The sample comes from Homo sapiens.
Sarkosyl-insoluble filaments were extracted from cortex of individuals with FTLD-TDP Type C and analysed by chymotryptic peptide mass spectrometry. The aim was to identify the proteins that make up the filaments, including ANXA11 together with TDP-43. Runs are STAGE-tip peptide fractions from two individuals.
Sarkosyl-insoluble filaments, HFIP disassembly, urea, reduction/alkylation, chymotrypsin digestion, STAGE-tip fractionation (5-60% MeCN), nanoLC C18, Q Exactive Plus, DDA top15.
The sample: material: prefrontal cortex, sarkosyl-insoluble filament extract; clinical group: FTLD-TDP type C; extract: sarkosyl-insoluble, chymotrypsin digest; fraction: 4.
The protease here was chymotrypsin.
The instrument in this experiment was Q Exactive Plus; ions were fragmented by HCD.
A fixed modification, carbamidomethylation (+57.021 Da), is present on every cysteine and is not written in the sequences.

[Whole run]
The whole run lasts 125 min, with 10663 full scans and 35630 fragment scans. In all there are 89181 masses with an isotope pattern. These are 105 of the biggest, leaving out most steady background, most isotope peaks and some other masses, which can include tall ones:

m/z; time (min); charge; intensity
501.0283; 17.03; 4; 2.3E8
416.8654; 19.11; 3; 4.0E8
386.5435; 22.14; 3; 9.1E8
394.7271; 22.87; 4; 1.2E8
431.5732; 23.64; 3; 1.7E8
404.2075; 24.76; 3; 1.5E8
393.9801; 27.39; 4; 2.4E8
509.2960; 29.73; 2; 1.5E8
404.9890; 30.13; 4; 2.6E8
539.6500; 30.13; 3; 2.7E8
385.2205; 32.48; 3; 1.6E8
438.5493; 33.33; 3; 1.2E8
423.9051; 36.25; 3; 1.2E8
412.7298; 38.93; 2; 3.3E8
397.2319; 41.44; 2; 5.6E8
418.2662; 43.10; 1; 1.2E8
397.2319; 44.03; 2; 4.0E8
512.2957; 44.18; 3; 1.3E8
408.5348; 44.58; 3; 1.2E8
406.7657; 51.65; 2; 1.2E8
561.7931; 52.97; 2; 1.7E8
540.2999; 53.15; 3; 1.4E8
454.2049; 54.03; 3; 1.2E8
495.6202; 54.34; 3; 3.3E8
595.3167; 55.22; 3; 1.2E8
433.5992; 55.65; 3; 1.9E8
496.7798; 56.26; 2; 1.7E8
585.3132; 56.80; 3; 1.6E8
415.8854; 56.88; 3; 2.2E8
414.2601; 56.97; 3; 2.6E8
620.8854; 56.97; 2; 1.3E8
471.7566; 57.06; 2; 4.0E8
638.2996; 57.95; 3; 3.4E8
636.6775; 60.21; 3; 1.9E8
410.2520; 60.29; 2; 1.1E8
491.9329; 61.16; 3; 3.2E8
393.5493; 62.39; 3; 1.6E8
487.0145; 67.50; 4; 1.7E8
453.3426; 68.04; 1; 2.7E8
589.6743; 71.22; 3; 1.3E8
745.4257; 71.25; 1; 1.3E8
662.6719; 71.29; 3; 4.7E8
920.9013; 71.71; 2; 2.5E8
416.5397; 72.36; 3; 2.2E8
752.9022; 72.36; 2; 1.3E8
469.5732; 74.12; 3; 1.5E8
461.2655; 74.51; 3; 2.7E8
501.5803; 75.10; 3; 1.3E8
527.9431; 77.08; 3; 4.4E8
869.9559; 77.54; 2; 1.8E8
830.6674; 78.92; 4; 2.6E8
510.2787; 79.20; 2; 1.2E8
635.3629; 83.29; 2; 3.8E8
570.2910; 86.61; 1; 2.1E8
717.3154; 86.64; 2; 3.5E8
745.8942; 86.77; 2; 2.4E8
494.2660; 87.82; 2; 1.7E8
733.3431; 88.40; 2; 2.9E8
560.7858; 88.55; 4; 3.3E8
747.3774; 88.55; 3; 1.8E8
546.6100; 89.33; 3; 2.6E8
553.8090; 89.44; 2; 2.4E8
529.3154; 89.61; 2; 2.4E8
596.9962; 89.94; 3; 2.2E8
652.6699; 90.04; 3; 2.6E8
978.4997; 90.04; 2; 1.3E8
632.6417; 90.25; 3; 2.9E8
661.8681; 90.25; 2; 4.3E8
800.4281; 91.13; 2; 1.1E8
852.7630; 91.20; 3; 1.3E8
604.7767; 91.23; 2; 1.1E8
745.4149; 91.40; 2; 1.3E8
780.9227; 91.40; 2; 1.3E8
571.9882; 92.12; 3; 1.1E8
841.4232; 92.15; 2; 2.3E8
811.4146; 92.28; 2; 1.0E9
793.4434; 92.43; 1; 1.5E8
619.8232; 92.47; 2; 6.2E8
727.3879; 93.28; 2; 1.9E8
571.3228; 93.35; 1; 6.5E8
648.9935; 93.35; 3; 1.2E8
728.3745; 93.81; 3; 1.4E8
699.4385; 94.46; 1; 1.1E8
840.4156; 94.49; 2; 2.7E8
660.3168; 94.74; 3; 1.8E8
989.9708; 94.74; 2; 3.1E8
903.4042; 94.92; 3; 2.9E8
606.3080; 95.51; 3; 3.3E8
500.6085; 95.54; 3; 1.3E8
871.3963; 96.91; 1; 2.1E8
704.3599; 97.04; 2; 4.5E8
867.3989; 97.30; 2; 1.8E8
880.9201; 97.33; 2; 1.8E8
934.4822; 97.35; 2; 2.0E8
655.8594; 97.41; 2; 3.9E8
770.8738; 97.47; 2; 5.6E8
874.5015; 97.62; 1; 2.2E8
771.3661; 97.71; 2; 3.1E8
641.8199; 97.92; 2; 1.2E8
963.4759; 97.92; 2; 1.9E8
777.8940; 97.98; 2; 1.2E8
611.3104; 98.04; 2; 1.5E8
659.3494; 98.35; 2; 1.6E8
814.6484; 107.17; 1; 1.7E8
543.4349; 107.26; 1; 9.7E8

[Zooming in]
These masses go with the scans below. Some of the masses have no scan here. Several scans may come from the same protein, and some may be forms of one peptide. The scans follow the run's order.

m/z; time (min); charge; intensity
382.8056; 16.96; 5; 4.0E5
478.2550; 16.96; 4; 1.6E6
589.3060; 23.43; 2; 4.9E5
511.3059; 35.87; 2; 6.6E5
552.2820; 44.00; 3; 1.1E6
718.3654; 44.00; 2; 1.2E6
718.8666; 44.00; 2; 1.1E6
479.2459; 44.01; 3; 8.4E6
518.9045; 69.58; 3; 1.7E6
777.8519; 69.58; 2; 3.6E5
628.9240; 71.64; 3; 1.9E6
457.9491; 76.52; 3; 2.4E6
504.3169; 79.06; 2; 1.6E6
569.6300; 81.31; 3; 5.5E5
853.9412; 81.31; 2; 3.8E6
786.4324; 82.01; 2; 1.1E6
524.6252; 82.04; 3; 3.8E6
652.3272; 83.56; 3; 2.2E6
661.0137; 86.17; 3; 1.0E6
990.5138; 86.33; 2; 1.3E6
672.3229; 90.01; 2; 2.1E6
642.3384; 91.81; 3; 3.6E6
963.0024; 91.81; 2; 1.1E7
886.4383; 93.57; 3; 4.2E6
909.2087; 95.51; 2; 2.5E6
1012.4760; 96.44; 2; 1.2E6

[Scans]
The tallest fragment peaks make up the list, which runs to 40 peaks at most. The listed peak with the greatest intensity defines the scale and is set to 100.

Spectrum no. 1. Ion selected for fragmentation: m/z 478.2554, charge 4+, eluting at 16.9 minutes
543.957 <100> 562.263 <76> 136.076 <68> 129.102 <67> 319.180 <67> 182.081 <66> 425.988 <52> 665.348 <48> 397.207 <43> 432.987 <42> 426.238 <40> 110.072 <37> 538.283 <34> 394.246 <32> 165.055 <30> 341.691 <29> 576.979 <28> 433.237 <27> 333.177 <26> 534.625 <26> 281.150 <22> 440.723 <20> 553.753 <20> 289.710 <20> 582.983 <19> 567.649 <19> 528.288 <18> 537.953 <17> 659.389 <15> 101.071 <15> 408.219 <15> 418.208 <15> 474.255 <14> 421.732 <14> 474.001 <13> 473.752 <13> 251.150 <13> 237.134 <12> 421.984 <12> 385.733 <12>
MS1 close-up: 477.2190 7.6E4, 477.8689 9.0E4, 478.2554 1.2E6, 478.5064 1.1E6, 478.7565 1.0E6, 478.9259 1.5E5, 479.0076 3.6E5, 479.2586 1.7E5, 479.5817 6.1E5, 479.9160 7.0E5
Fragment annotation: 182.081: y1+, 281.150: y2+, 418.208: y3+, 659.389: y5+, 394.246: y6++, 528.288: b6+, 665.348: b7+, 333.177: b7++, 397.207: b8++, 440.723: b9++, 562.263: b11++, 543.957: b15+++, 576.979: b16+++, 385.733: y6-NH3++, 553.753: b11-NH3++, 473.752: p-H2O++++, 474.001: p-NH3++++, 237.134: internal-HV, 251.150: internal-IH, 101.071: immonium Q, 110.072: immonium H, 136.076: immonium Y, 474.255: p-NH3++++ isotope
Best candidate: GGGRISHQSQDKKIHVY - 0.99

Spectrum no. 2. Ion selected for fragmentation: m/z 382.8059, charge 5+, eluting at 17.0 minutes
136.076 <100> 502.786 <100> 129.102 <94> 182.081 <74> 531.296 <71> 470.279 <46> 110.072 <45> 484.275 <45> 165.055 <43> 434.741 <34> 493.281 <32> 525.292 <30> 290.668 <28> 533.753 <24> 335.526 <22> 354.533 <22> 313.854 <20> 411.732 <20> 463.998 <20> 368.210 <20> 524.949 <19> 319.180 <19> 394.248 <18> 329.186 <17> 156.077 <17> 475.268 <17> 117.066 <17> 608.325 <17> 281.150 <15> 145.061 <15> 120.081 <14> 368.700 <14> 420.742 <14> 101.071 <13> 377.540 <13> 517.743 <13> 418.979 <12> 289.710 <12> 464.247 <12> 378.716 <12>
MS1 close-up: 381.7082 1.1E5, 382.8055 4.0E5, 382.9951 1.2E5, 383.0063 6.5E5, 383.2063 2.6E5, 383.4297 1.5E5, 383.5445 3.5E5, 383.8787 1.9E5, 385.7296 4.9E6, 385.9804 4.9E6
The same neutral mass as scan 1, in a different charge state and at about the same time. The peaks in common include that scan's y1+, y2+ and y6++.
Fragment annotation: 182.081: y1+, 281.150: y2+, 531.296: y4+, 394.248: y6++, 156.077: b4-NH3++, 101.071: immonium Q, 110.072: immonium H, 136.076: immonium Y
Best candidate: GGGRISHQSQDKKIHVY - 0.90

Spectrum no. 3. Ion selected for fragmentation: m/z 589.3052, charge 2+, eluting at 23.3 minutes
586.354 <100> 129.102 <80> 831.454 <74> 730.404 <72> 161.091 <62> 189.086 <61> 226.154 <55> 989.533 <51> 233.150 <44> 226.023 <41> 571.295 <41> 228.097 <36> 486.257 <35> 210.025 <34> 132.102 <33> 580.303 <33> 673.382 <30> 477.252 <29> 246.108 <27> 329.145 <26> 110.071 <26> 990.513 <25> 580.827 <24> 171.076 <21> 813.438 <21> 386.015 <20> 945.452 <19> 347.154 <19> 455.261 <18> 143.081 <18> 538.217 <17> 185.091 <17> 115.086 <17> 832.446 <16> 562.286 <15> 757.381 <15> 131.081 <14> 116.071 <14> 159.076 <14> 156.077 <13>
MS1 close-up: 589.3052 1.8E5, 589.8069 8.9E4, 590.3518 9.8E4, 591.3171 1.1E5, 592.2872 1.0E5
Fragment annotation: 132.102: y1+, 233.150: y2+, 586.354: y6+, 673.382: y7+, 730.404: y8+, 831.454: y9+, 989.533: y11+, 189.086: b2+, 246.108: b3+, 347.154: b4+, 945.452: b11+, 813.438: y9-H2O+, 486.257: y11-H2O++, 171.076: b2-H2O+, 228.097: b3-H2O+, 329.145: b4-H2O+, 161.091: a2+, 580.303: p-H2O++, 131.081: internal-GT-CO, 159.076: internal-GT, 185.091: internal-SP, 226.154: internal-PK, 455.261: internal-PKGAT
Best candidate: TSGTTGSPKGATL - 0.99

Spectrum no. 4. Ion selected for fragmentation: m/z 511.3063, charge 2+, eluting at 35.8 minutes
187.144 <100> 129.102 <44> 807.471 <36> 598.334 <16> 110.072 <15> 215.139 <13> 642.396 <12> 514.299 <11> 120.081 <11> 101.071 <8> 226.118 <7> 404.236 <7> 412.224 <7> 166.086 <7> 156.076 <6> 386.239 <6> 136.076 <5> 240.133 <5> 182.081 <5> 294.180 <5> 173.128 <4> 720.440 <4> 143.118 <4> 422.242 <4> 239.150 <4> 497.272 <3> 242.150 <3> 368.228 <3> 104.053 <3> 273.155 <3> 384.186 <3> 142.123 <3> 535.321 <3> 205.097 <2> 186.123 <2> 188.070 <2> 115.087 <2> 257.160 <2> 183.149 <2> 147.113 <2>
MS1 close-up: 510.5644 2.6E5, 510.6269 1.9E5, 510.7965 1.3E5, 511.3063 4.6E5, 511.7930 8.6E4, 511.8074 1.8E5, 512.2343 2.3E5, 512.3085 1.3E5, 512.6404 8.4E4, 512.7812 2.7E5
Fragment annotation: 166.086: y1+, 294.180: y2+, 422.242: y3+, 535.321: y4+, 720.440: y6+, 807.471: y7+, 404.236: y7++, 215.139: b2+, 187.144: a2+, 186.123: internal-GK, 242.150: internal-IQ, 257.160: internal-QK, 273.155: internal-SGK, 386.239: internal-ISGK, 101.071: immonium Q, 120.081: immonium F
Best candidate: TISGKIQKF - 0.95

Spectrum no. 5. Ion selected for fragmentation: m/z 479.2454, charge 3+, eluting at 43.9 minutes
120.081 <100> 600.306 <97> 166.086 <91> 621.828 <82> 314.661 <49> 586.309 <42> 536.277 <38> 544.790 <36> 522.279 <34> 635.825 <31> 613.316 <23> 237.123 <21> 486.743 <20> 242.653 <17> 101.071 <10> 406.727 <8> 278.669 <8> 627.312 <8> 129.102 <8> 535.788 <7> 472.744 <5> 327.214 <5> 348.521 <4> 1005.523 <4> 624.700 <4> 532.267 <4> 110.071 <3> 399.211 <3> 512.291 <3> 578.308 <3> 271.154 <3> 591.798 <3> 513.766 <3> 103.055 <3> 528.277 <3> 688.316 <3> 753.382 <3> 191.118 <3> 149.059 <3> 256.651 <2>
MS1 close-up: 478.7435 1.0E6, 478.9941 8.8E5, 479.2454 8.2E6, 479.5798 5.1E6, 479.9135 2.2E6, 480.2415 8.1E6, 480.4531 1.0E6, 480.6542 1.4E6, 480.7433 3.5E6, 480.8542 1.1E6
Fragment annotation: 166.086: y1+, 237.123: y2+, 271.154: b3+, 399.211: b5+, 512.291: b6+, 256.651: b6++, 406.727: b9++, 486.743: b10++, 536.277: b11++, 600.306: b12++, 635.825: b13++, 591.798: b12-NH3++, 627.312: b13-NH3++, 101.071: immonium Q, 120.081: immonium F
Best candidate: GGRGALGSRCVQAF - 0.99

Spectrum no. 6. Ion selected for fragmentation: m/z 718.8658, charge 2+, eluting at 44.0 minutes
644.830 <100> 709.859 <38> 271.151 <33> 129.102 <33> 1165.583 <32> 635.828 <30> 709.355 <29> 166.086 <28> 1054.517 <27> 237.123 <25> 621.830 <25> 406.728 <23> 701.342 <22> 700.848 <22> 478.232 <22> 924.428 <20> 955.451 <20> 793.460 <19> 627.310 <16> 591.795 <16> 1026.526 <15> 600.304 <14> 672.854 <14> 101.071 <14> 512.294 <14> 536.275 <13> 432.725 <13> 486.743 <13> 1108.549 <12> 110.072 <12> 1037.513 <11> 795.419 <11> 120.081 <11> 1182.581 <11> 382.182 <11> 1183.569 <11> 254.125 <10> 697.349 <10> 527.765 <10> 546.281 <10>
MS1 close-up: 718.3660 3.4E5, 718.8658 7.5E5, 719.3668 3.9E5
Fragment annotation: 166.086: y1+, 237.123: y2+, 924.428: y8+, 1037.513: y9+, 1108.549: y10+, 1165.583: y11+, 271.151: b3+, 512.294: b6+, 406.728: b9++, 486.743: b10++, 536.275: b11++, 600.304: b12++, 635.828: b13++, 254.125: b3-NH3+, 382.182: b5-NH3+, 795.419: b9-NH3+, 955.451: b10-NH3+, 478.232: b10-NH3++, 1054.517: b11-NH3+, 527.765: b11-NH3++, 1182.581: b12-NH3+, 591.795: b12-NH3++, 627.310: b13-NH3++, 709.355: p-H2O++, 709.859: p-NH3++, 101.071: immonium Q, 120.081: immonium F
Best candidate: GGRGALGSRCVQAF selected as M+1 - 0.99

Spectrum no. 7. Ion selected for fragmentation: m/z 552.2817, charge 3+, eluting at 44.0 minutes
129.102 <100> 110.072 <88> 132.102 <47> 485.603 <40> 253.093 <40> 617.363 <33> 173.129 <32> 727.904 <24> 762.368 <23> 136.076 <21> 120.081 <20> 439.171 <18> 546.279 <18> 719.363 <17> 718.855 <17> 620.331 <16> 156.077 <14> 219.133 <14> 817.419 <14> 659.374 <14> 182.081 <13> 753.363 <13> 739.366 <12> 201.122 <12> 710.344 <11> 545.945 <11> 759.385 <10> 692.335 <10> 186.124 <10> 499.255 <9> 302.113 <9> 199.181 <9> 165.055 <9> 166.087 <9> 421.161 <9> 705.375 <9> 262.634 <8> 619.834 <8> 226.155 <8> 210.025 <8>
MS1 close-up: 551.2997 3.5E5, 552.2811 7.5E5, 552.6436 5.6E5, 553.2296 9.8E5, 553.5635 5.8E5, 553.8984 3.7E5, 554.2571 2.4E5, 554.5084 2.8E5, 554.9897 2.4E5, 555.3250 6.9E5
Fragment annotation: 132.102: y1+, 219.133: y2+, 817.419: y8+, 759.385: y14++, 253.093: b2+, 439.171: b3+, 718.855: b13++, 762.368: b14++, 201.122: y2-H2O+, 421.161: b3-H2O+, 710.344: b13-NH3++, 753.363: b14-H2O++, 546.279: p-H2O+++, 186.124: internal-GK, 302.113: internal-DW, 110.072: immonium H, 719.363: b13++ isotope
Best candidate: HDWITGKNRPSSGSL - 0.90

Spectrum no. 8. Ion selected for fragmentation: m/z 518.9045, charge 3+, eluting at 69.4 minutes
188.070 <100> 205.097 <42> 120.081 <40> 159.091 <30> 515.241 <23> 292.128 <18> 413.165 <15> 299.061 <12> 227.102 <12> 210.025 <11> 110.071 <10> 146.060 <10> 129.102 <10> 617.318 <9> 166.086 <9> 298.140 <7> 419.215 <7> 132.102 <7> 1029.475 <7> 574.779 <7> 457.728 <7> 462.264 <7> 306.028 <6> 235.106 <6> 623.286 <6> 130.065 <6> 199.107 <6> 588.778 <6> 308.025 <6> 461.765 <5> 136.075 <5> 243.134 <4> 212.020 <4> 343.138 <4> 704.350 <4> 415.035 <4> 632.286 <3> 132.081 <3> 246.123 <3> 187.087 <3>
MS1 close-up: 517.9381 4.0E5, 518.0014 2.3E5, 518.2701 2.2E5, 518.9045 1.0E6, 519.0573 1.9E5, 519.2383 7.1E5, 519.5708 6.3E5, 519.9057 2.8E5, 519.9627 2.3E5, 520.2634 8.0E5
Fragment annotation: 205.097: y1+, 292.128: y2+, 617.318: b5+, 457.728: b8++, 1029.475: b9+, 515.241: b9++, 588.778: b10++, 632.286: b11++, 187.087: y1-H2O+, 623.286: b11-H2O++, 298.140: internal-PEA, 413.165: internal-PEAD, 120.081: immonium F, 159.091: immonium W
Best candidate: NRKSMPEADFSSW - 0.99

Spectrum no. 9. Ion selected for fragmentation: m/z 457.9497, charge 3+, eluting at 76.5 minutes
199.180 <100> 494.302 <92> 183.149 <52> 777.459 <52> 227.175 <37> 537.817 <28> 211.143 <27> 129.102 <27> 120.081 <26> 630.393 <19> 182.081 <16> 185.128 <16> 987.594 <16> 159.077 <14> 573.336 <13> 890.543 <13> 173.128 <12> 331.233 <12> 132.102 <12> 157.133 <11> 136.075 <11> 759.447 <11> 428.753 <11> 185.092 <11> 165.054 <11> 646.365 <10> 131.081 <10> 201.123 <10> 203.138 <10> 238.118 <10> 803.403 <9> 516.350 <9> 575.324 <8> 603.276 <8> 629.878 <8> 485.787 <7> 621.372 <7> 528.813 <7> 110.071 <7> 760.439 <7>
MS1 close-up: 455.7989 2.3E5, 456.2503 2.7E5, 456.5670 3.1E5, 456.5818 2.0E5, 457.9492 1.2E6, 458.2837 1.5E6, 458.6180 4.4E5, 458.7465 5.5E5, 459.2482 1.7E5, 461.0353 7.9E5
Fragment annotation: 132.102: y1+, 203.138: y2+, 331.233: y3+, 516.350: y5+, 630.393: y6+, 777.459: y7+, 890.543: y8+, 987.594: y9+, 494.302: y9++, 537.817: y10++, 573.336: y11++, 629.878: y12++, 227.175: b2+, 185.128: y2-H2O+, 760.439: y7-NH3+, 485.787: y9-NH3++, 528.813: y10-H2O++, 199.180: a2+, 131.081: internal-AS-CO, 159.077: internal-AS, 183.149: internal-PI-CO, 185.092: internal-SP, 211.143: internal-PI, 120.081: immonium F
Best candidate: ILASPIFNGKKAL - 0.99

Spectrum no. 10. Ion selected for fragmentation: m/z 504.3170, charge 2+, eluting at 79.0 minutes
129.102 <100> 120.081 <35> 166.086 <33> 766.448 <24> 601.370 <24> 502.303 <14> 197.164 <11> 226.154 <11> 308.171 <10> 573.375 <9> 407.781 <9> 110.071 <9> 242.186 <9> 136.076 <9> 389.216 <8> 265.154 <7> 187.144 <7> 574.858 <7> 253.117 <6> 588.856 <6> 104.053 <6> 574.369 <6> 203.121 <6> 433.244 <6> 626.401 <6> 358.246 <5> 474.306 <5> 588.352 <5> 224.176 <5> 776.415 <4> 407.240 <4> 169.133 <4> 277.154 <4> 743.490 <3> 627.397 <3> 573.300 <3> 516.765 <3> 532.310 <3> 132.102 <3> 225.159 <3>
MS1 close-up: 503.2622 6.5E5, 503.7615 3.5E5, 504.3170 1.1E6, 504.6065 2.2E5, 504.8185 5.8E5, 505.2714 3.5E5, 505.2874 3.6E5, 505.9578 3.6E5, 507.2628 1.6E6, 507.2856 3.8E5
Fragment annotation: 166.086: y1+, 265.154: y2+, 766.448: y6+, 242.186: b2+, 224.176: b2-H2O+, 225.159: b2-NH3+, 389.216: internal-PKY, 502.303: internal-IPKY, 601.370: internal-PKYIV, 120.081: immonium F, 136.076: immonium Y
Best candidate: KIPKYIVF - 0.90

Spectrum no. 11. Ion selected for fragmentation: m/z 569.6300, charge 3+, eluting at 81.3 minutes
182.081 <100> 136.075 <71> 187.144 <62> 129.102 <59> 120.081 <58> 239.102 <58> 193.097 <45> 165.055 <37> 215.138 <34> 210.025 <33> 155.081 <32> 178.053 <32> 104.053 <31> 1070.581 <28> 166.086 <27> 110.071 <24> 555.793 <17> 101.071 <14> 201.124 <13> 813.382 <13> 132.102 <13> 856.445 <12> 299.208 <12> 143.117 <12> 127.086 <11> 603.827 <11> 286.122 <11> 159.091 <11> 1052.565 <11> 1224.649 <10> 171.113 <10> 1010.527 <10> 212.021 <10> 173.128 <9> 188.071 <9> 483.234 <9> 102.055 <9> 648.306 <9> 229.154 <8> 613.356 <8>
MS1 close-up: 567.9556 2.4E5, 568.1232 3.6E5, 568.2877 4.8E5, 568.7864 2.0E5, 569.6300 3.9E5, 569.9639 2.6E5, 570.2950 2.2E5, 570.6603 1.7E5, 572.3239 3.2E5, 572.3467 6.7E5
Fragment annotation: 182.081: y1+, 239.102: y2+, 215.138: b2+, 1070.581: b12+, 1224.649: b14+, 1052.565: b12-H2O+, 603.827: b14-H2O++, 187.144: a2+, 127.086: internal-PG-CO, 143.117: internal-IG-CO, 155.081: internal-PG, 171.113: internal-IG, 286.122: internal-PGM, 104.053: immonium M, 136.075: immonium Y
Best candidate: TLAGAKAALDGTPGMIGY - 0.90

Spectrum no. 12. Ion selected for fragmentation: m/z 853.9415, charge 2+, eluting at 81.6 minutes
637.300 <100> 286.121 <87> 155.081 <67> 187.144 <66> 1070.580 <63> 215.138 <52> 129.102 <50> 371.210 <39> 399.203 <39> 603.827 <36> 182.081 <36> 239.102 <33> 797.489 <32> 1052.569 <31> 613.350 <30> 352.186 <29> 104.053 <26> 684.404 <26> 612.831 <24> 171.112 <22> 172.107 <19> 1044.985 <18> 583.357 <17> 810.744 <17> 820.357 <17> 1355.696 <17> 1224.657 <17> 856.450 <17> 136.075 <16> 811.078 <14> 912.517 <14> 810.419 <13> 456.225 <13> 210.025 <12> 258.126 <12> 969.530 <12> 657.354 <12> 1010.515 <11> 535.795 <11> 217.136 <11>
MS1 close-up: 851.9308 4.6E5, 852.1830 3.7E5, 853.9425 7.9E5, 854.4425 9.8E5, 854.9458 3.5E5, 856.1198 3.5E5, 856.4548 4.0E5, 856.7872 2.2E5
Same neutral mass as scan 11, at another charge and at about the same time. The peaks in common include that scan's b2+, b12+, b14+, y1+ and y2+.
Fragment annotation: 182.081: y1+, 239.102: y2+, 352.186: y3+, 637.300: y6+, 215.138: b2+, 684.404: b8+, 797.489: b9+, 912.517: b10+, 969.530: b11+, 1070.580: b12+, 535.795: b12++, 1224.657: b14+, 612.831: b14++, 1355.696: b15+, 1052.569: b12-H2O+, 603.827: b14-H2O++, 187.144: a2+, 155.081: internal-PG, 171.112: internal-IG, 286.121: internal-PGM, 399.203: internal-PGMI, 456.225: internal-PGMIG, 104.053: immonium M, 136.075: immonium Y
Best candidate: TLAGAKAALDGTPGMIGY - 0.99

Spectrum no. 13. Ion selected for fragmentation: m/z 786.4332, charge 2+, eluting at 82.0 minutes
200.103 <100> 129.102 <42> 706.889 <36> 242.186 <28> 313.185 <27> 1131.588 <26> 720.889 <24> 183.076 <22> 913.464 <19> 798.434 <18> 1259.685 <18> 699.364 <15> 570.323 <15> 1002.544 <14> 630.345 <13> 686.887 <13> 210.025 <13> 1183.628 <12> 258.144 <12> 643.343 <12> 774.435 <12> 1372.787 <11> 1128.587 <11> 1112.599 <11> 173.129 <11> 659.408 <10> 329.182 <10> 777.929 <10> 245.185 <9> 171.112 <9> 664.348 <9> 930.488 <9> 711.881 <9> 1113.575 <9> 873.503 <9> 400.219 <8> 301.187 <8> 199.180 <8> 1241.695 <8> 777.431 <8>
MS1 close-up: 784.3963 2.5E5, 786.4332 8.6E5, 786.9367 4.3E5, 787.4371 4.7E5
Fragment annotation: 245.185: y2+, 659.408: y7+, 774.435: y8+, 873.503: y9+, 1002.544: y10+, 1131.588: y11+, 1259.685: y12+, 630.345: y12++, 686.887: y13++, 200.103: b2+, 313.185: b3+, 570.323: b5+, 699.364: b6+, 798.434: b7+, 913.464: b8+, 1112.599: b10+, 1183.628: b11+, 664.348: b13++, 720.889: b14++, 1113.575: y11-H2O+, 183.076: b2-NH3+, 711.881: b14-H2O++, 777.431: p-H2O++, 777.929: p-NH3++, 171.112: internal-GL, 242.186: internal-LK, 258.144: internal-KE, 329.182: internal-ASGL
Best candidate: AQLKEEVDKAASGLL - 0.99

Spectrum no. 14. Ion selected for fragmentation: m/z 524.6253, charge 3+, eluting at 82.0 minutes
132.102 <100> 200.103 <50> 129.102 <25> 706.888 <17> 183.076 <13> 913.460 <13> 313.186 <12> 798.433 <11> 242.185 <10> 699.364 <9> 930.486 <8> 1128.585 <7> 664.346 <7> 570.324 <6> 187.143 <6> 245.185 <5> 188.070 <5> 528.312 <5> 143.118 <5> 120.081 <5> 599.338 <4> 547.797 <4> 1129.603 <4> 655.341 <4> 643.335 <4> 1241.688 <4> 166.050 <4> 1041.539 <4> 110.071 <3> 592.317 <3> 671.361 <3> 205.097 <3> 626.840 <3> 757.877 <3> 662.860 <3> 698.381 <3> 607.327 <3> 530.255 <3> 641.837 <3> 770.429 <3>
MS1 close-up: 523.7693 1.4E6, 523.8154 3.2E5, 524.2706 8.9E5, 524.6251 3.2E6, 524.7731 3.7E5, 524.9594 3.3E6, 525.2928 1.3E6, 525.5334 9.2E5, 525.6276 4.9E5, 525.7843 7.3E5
The same neutral mass as scan 13, at another charge and at about the same time. Recurring here: that scan's b2+, b3+, b5+, b6+, b7+, b8+, b13++ and y2+.
Fragment annotation: 132.102: y1+, 245.185: y2+, 200.103: b2+, 313.186: b3+, 570.324: b5+, 699.364: b6+, 798.433: b7+, 913.460: b8+, 592.317: b11++, 664.346: b13++, 183.076: b2-NH3+, 547.797: b10-H2O++, 655.341: b13-H2O++, 242.185: internal-LK
Best candidate: AQLKEEVDKAASGLL - 0.99

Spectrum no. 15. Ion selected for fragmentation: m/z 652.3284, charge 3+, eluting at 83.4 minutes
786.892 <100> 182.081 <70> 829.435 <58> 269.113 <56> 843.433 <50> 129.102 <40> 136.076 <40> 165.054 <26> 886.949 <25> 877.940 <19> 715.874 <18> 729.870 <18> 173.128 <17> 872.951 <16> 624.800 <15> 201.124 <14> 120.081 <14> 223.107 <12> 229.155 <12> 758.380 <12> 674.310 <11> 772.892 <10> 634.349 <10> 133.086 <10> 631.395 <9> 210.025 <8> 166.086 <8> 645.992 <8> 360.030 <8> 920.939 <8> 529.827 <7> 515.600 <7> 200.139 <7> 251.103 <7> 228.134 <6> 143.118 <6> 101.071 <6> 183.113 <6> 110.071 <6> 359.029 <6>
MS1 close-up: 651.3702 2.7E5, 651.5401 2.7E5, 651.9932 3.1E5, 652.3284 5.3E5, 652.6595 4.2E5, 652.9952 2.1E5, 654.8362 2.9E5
Fragment annotation: 182.081: y1+, 269.113: y2+, 674.310: b6+, 624.800: b11++, 729.870: b13++, 758.380: b14++, 786.892: b15++, 843.433: b16++, 886.949: b17++, 251.103: y2-H2O+, 877.940: b17-H2O++, 645.992: p-H2O+++, 173.128: internal-LS-CO, 183.113: internal-LS-H2O, 201.124: internal-LS, 228.134: internal-IGG, 136.076: immonium Y
Best candidate: SSREVDRMVSTPIGGLSY selected as M+1 - 0.90

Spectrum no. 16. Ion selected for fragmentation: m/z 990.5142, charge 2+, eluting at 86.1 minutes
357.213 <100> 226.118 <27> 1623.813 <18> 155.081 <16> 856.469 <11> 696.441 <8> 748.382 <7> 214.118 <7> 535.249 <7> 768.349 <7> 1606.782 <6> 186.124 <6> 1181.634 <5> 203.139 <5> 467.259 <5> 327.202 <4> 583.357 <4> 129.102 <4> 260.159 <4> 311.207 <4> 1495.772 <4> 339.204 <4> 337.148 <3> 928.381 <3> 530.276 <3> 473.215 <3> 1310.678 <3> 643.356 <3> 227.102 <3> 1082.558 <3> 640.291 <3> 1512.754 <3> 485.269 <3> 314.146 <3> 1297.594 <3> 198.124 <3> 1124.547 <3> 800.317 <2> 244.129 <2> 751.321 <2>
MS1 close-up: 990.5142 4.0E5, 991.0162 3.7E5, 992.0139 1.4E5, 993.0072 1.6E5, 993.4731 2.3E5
Fragment annotation: 203.139: y2+, 260.159: y3+, 357.213: y4+, 485.269: y5+, 1124.547: y11+, 214.118: b2+, 327.202: b3+, 583.357: b5+, 696.441: b6+, 856.469: b7+, 1082.558: b9+, 1181.634: b10+, 1310.678: b11+, 1495.772: b13+, 748.382: b13++, 1623.813: b14+, 339.204: y4-H2O+, 1606.782: b14-NH3+, 186.124: a2+, 155.081: internal-PG, 198.124: internal-QP-CO, 226.118: internal-QP, 227.102: internal-PE, 314.146: internal-NAQ, 530.276: internal-KQIC, 640.291: internal-PEVENA
Best candidate: NVLKQICPEVENAQPGAL - 0.99

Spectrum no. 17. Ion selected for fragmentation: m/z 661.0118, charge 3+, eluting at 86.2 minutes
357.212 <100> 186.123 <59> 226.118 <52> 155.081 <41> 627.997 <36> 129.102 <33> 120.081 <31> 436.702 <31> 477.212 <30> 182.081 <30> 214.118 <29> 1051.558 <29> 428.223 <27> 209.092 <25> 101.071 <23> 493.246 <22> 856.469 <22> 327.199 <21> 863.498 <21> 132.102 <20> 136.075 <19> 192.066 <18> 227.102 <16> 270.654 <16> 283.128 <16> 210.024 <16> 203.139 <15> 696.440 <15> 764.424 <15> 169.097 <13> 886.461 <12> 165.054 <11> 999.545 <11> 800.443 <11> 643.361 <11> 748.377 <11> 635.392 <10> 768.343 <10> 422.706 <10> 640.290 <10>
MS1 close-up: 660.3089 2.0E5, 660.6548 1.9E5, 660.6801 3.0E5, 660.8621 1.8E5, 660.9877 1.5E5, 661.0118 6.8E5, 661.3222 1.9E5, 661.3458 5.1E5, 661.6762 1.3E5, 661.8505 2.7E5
Fragment annotation: 132.102: y1+, 203.139: y2+, 357.212: y4+, 214.118: b2+, 327.199: b3+, 696.440: b6+, 856.469: b7+, 748.377: b13++, 186.123: a2+, 226.118: internal-PGA, 640.290: internal-PEVENA, 101.071: immonium Q
Best candidate: NVLKQICPEVENAQPGAL selected as M+1 - 0.90

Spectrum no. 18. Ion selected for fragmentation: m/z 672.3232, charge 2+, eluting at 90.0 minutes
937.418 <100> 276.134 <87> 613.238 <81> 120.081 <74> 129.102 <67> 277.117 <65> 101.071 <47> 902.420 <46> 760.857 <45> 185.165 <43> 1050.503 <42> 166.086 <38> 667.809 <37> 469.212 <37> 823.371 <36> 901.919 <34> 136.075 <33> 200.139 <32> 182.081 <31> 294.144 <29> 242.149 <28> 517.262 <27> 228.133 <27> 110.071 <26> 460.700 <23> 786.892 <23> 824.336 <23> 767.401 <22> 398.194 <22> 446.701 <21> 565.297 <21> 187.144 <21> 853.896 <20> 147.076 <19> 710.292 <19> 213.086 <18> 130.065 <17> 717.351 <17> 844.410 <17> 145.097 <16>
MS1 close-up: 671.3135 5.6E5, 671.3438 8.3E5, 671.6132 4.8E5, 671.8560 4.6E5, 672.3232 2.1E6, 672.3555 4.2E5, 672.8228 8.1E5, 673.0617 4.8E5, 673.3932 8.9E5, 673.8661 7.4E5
Fragment annotation: 166.086: y1+, 294.144: y2+, 613.238: b5+, 710.292: b6+, 823.371: b7+, 937.418: b8+, 469.212: b8++, 1050.503: b9+, 276.134: y2-H2O+, 277.117: y2-NH3+, 460.700: b8-NH3++, 101.071: immonium Q, 110.071: immonium H, 120.081: immonium F
Best candidate: LSCHDPINIQF - 0.99

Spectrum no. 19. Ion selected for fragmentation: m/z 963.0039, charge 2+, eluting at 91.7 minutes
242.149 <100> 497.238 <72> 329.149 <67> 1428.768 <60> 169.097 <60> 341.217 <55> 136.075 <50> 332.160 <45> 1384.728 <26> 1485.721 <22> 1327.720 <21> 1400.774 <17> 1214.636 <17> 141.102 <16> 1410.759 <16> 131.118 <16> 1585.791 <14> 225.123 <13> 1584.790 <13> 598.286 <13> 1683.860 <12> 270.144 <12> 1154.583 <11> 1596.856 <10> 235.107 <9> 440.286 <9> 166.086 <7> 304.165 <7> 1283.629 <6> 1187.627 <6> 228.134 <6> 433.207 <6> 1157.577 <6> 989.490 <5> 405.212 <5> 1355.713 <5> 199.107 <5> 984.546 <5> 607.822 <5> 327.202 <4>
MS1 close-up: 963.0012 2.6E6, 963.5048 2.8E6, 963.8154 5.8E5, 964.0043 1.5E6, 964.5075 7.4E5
Fragment annotation: 166.086: y1+, 329.149: y2+, 497.238: y4+, 598.286: y5+, 1154.583: y10+, 1283.629: y11+, 1485.721: y13+, 1584.790: y14+, 1683.860: y15+, 242.149: b2+, 341.217: b3+, 440.286: b4+, 984.546: b9+, 1214.636: b11+, 607.822: b11++, 1327.720: b12+, 1428.768: b13+, 1596.856: b15+, 225.123: b2-NH3+, 1410.759: b13-H2O+, 1400.774: a13+, 141.102: internal-PA-CO, 169.097: internal-PA, 199.107: internal-TP, 228.134: internal-QV, 235.107: internal-AY, 270.144: internal-TPA, 327.202: internal-QVV, 332.160: internal-PAY, 433.207: internal-TPAY, 136.075: immonium Y, 1585.791: y14+ isotope
Best candidate: IQVVTTEGRTELTPAYF - 0.99

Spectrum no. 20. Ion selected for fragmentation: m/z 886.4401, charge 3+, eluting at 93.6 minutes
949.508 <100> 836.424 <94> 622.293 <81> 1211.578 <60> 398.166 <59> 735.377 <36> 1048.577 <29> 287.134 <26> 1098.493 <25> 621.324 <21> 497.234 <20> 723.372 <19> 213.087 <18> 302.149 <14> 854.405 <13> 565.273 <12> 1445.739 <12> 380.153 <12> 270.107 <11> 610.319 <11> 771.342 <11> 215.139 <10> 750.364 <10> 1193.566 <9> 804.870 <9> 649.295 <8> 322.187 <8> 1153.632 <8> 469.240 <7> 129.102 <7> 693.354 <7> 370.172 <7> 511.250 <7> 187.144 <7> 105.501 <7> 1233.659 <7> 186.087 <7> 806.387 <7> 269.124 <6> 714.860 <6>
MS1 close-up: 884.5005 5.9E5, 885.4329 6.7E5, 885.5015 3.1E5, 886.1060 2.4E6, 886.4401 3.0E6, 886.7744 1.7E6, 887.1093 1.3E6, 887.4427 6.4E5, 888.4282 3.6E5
Fragment annotation: none
Best candidate: no reliable match

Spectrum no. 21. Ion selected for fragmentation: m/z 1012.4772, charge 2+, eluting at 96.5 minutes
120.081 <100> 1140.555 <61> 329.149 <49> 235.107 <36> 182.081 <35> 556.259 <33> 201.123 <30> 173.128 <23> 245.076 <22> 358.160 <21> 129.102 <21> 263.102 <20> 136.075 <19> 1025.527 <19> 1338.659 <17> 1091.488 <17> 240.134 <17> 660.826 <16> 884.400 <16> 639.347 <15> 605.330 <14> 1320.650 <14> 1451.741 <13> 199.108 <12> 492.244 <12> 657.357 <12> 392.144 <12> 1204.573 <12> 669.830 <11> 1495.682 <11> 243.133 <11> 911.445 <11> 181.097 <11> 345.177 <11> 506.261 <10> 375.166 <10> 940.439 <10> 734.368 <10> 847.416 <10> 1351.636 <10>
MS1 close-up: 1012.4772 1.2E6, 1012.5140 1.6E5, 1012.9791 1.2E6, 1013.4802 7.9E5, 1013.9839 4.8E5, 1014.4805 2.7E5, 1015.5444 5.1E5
Fragment annotation: 182.081: y1+, 329.149: y2+, 884.400: y7+, 201.123: b2+, 345.177: b4+, 492.244: b5+, 605.330: b6+, 734.368: b7+, 1025.527: b9+, 1140.555: b10+, 1338.659: b12+, 669.830: b12++, 1451.741: b13+, 240.134: b3-H2O+, 1320.650: b12-H2O+, 660.826: b12-H2O++, 173.128: a2+, 181.097: internal-PT-H2O, 199.108: internal-PT, 235.107: internal-SF, 243.133: internal-IE, 245.076: internal-ED, 263.102: internal-DF, 358.160: internal-IED, 392.144: internal-EDF, 556.259: internal-PTIED, 120.081: immonium F, 136.075: immonium Y
Best candidate: VTGSFIEKYDPTIEDFY - 0.99

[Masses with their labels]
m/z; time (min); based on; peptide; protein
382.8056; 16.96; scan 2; GGGRISHQSQDKKIHVY; PHPT1
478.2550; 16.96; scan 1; GGGRISHQSQDKKIHVY; PHPT1
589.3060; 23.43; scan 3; TSGTTGSPKGATL; ACSF2
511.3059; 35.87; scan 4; TISGKIQKF; ACSF2
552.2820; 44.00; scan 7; HDWITGKNRPSSGSL; QDPR
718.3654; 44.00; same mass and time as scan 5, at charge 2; GGRGALGSRCVQAF; QDPR
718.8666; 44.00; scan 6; GGRGALGSRCVQAF selected as M+1; QDPR
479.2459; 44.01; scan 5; GGRGALGSRCVQAF; QDPR
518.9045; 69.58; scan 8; NRKSMPEADFSSW; QDPR
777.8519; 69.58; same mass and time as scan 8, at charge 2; NRKSMPEADFSSW; QDPR
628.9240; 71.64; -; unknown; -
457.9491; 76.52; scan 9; ILASPIFNGKKAL; ACSF2
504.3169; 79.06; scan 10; KIPKYIVF; ACSF2
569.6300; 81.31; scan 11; TLAGAKAALDGTPGMIGY; QDPR
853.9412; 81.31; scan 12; TLAGAKAALDGTPGMIGY; QDPR
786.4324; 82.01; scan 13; AQLKEEVDKAASGLL; ACSF2
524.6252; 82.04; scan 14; AQLKEEVDKAASGLL; ACSF2
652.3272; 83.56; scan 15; SSREVDRMVSTPIGGLSY selected as M+1; ACSF2
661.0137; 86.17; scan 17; NVLKQICPEVENAQPGAL selected as M+1; ACSF2
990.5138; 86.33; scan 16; NVLKQICPEVENAQPGAL; ACSF2
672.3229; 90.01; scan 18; LSCHDPINIQF; ACSF2
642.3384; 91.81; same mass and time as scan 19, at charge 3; IQVVTTEGRTELTPAYF; QDPR
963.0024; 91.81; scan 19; IQVVTTEGRTELTPAYF; QDPR
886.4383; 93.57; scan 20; unknown; -
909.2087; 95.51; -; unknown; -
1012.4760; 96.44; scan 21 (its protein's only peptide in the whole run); VTGSFIEKYDPTIEDFY; RAP2B (rests on one peptide)

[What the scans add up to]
- Scans 3, 4, 9, 10, 13, 14, 15, 16, 17 and 18: 8 peptides of Medium-chain acyl-CoA ligase ACSF2, mitochondrial (ACSF2, Q96CM8). These scans cover residues 43-60, 103-117, 188-205, 252-275, 330-342, 581-588 and 595-603 of its 615 residues.
- Scans 5, 6, 7, 8, 11, 12 and 19: 5 peptides of Dihydropteridine reductase (QDPR, P09417). These scans cover residues 17-30, 133-150, 190-202 and 213-244 of its 244 residues.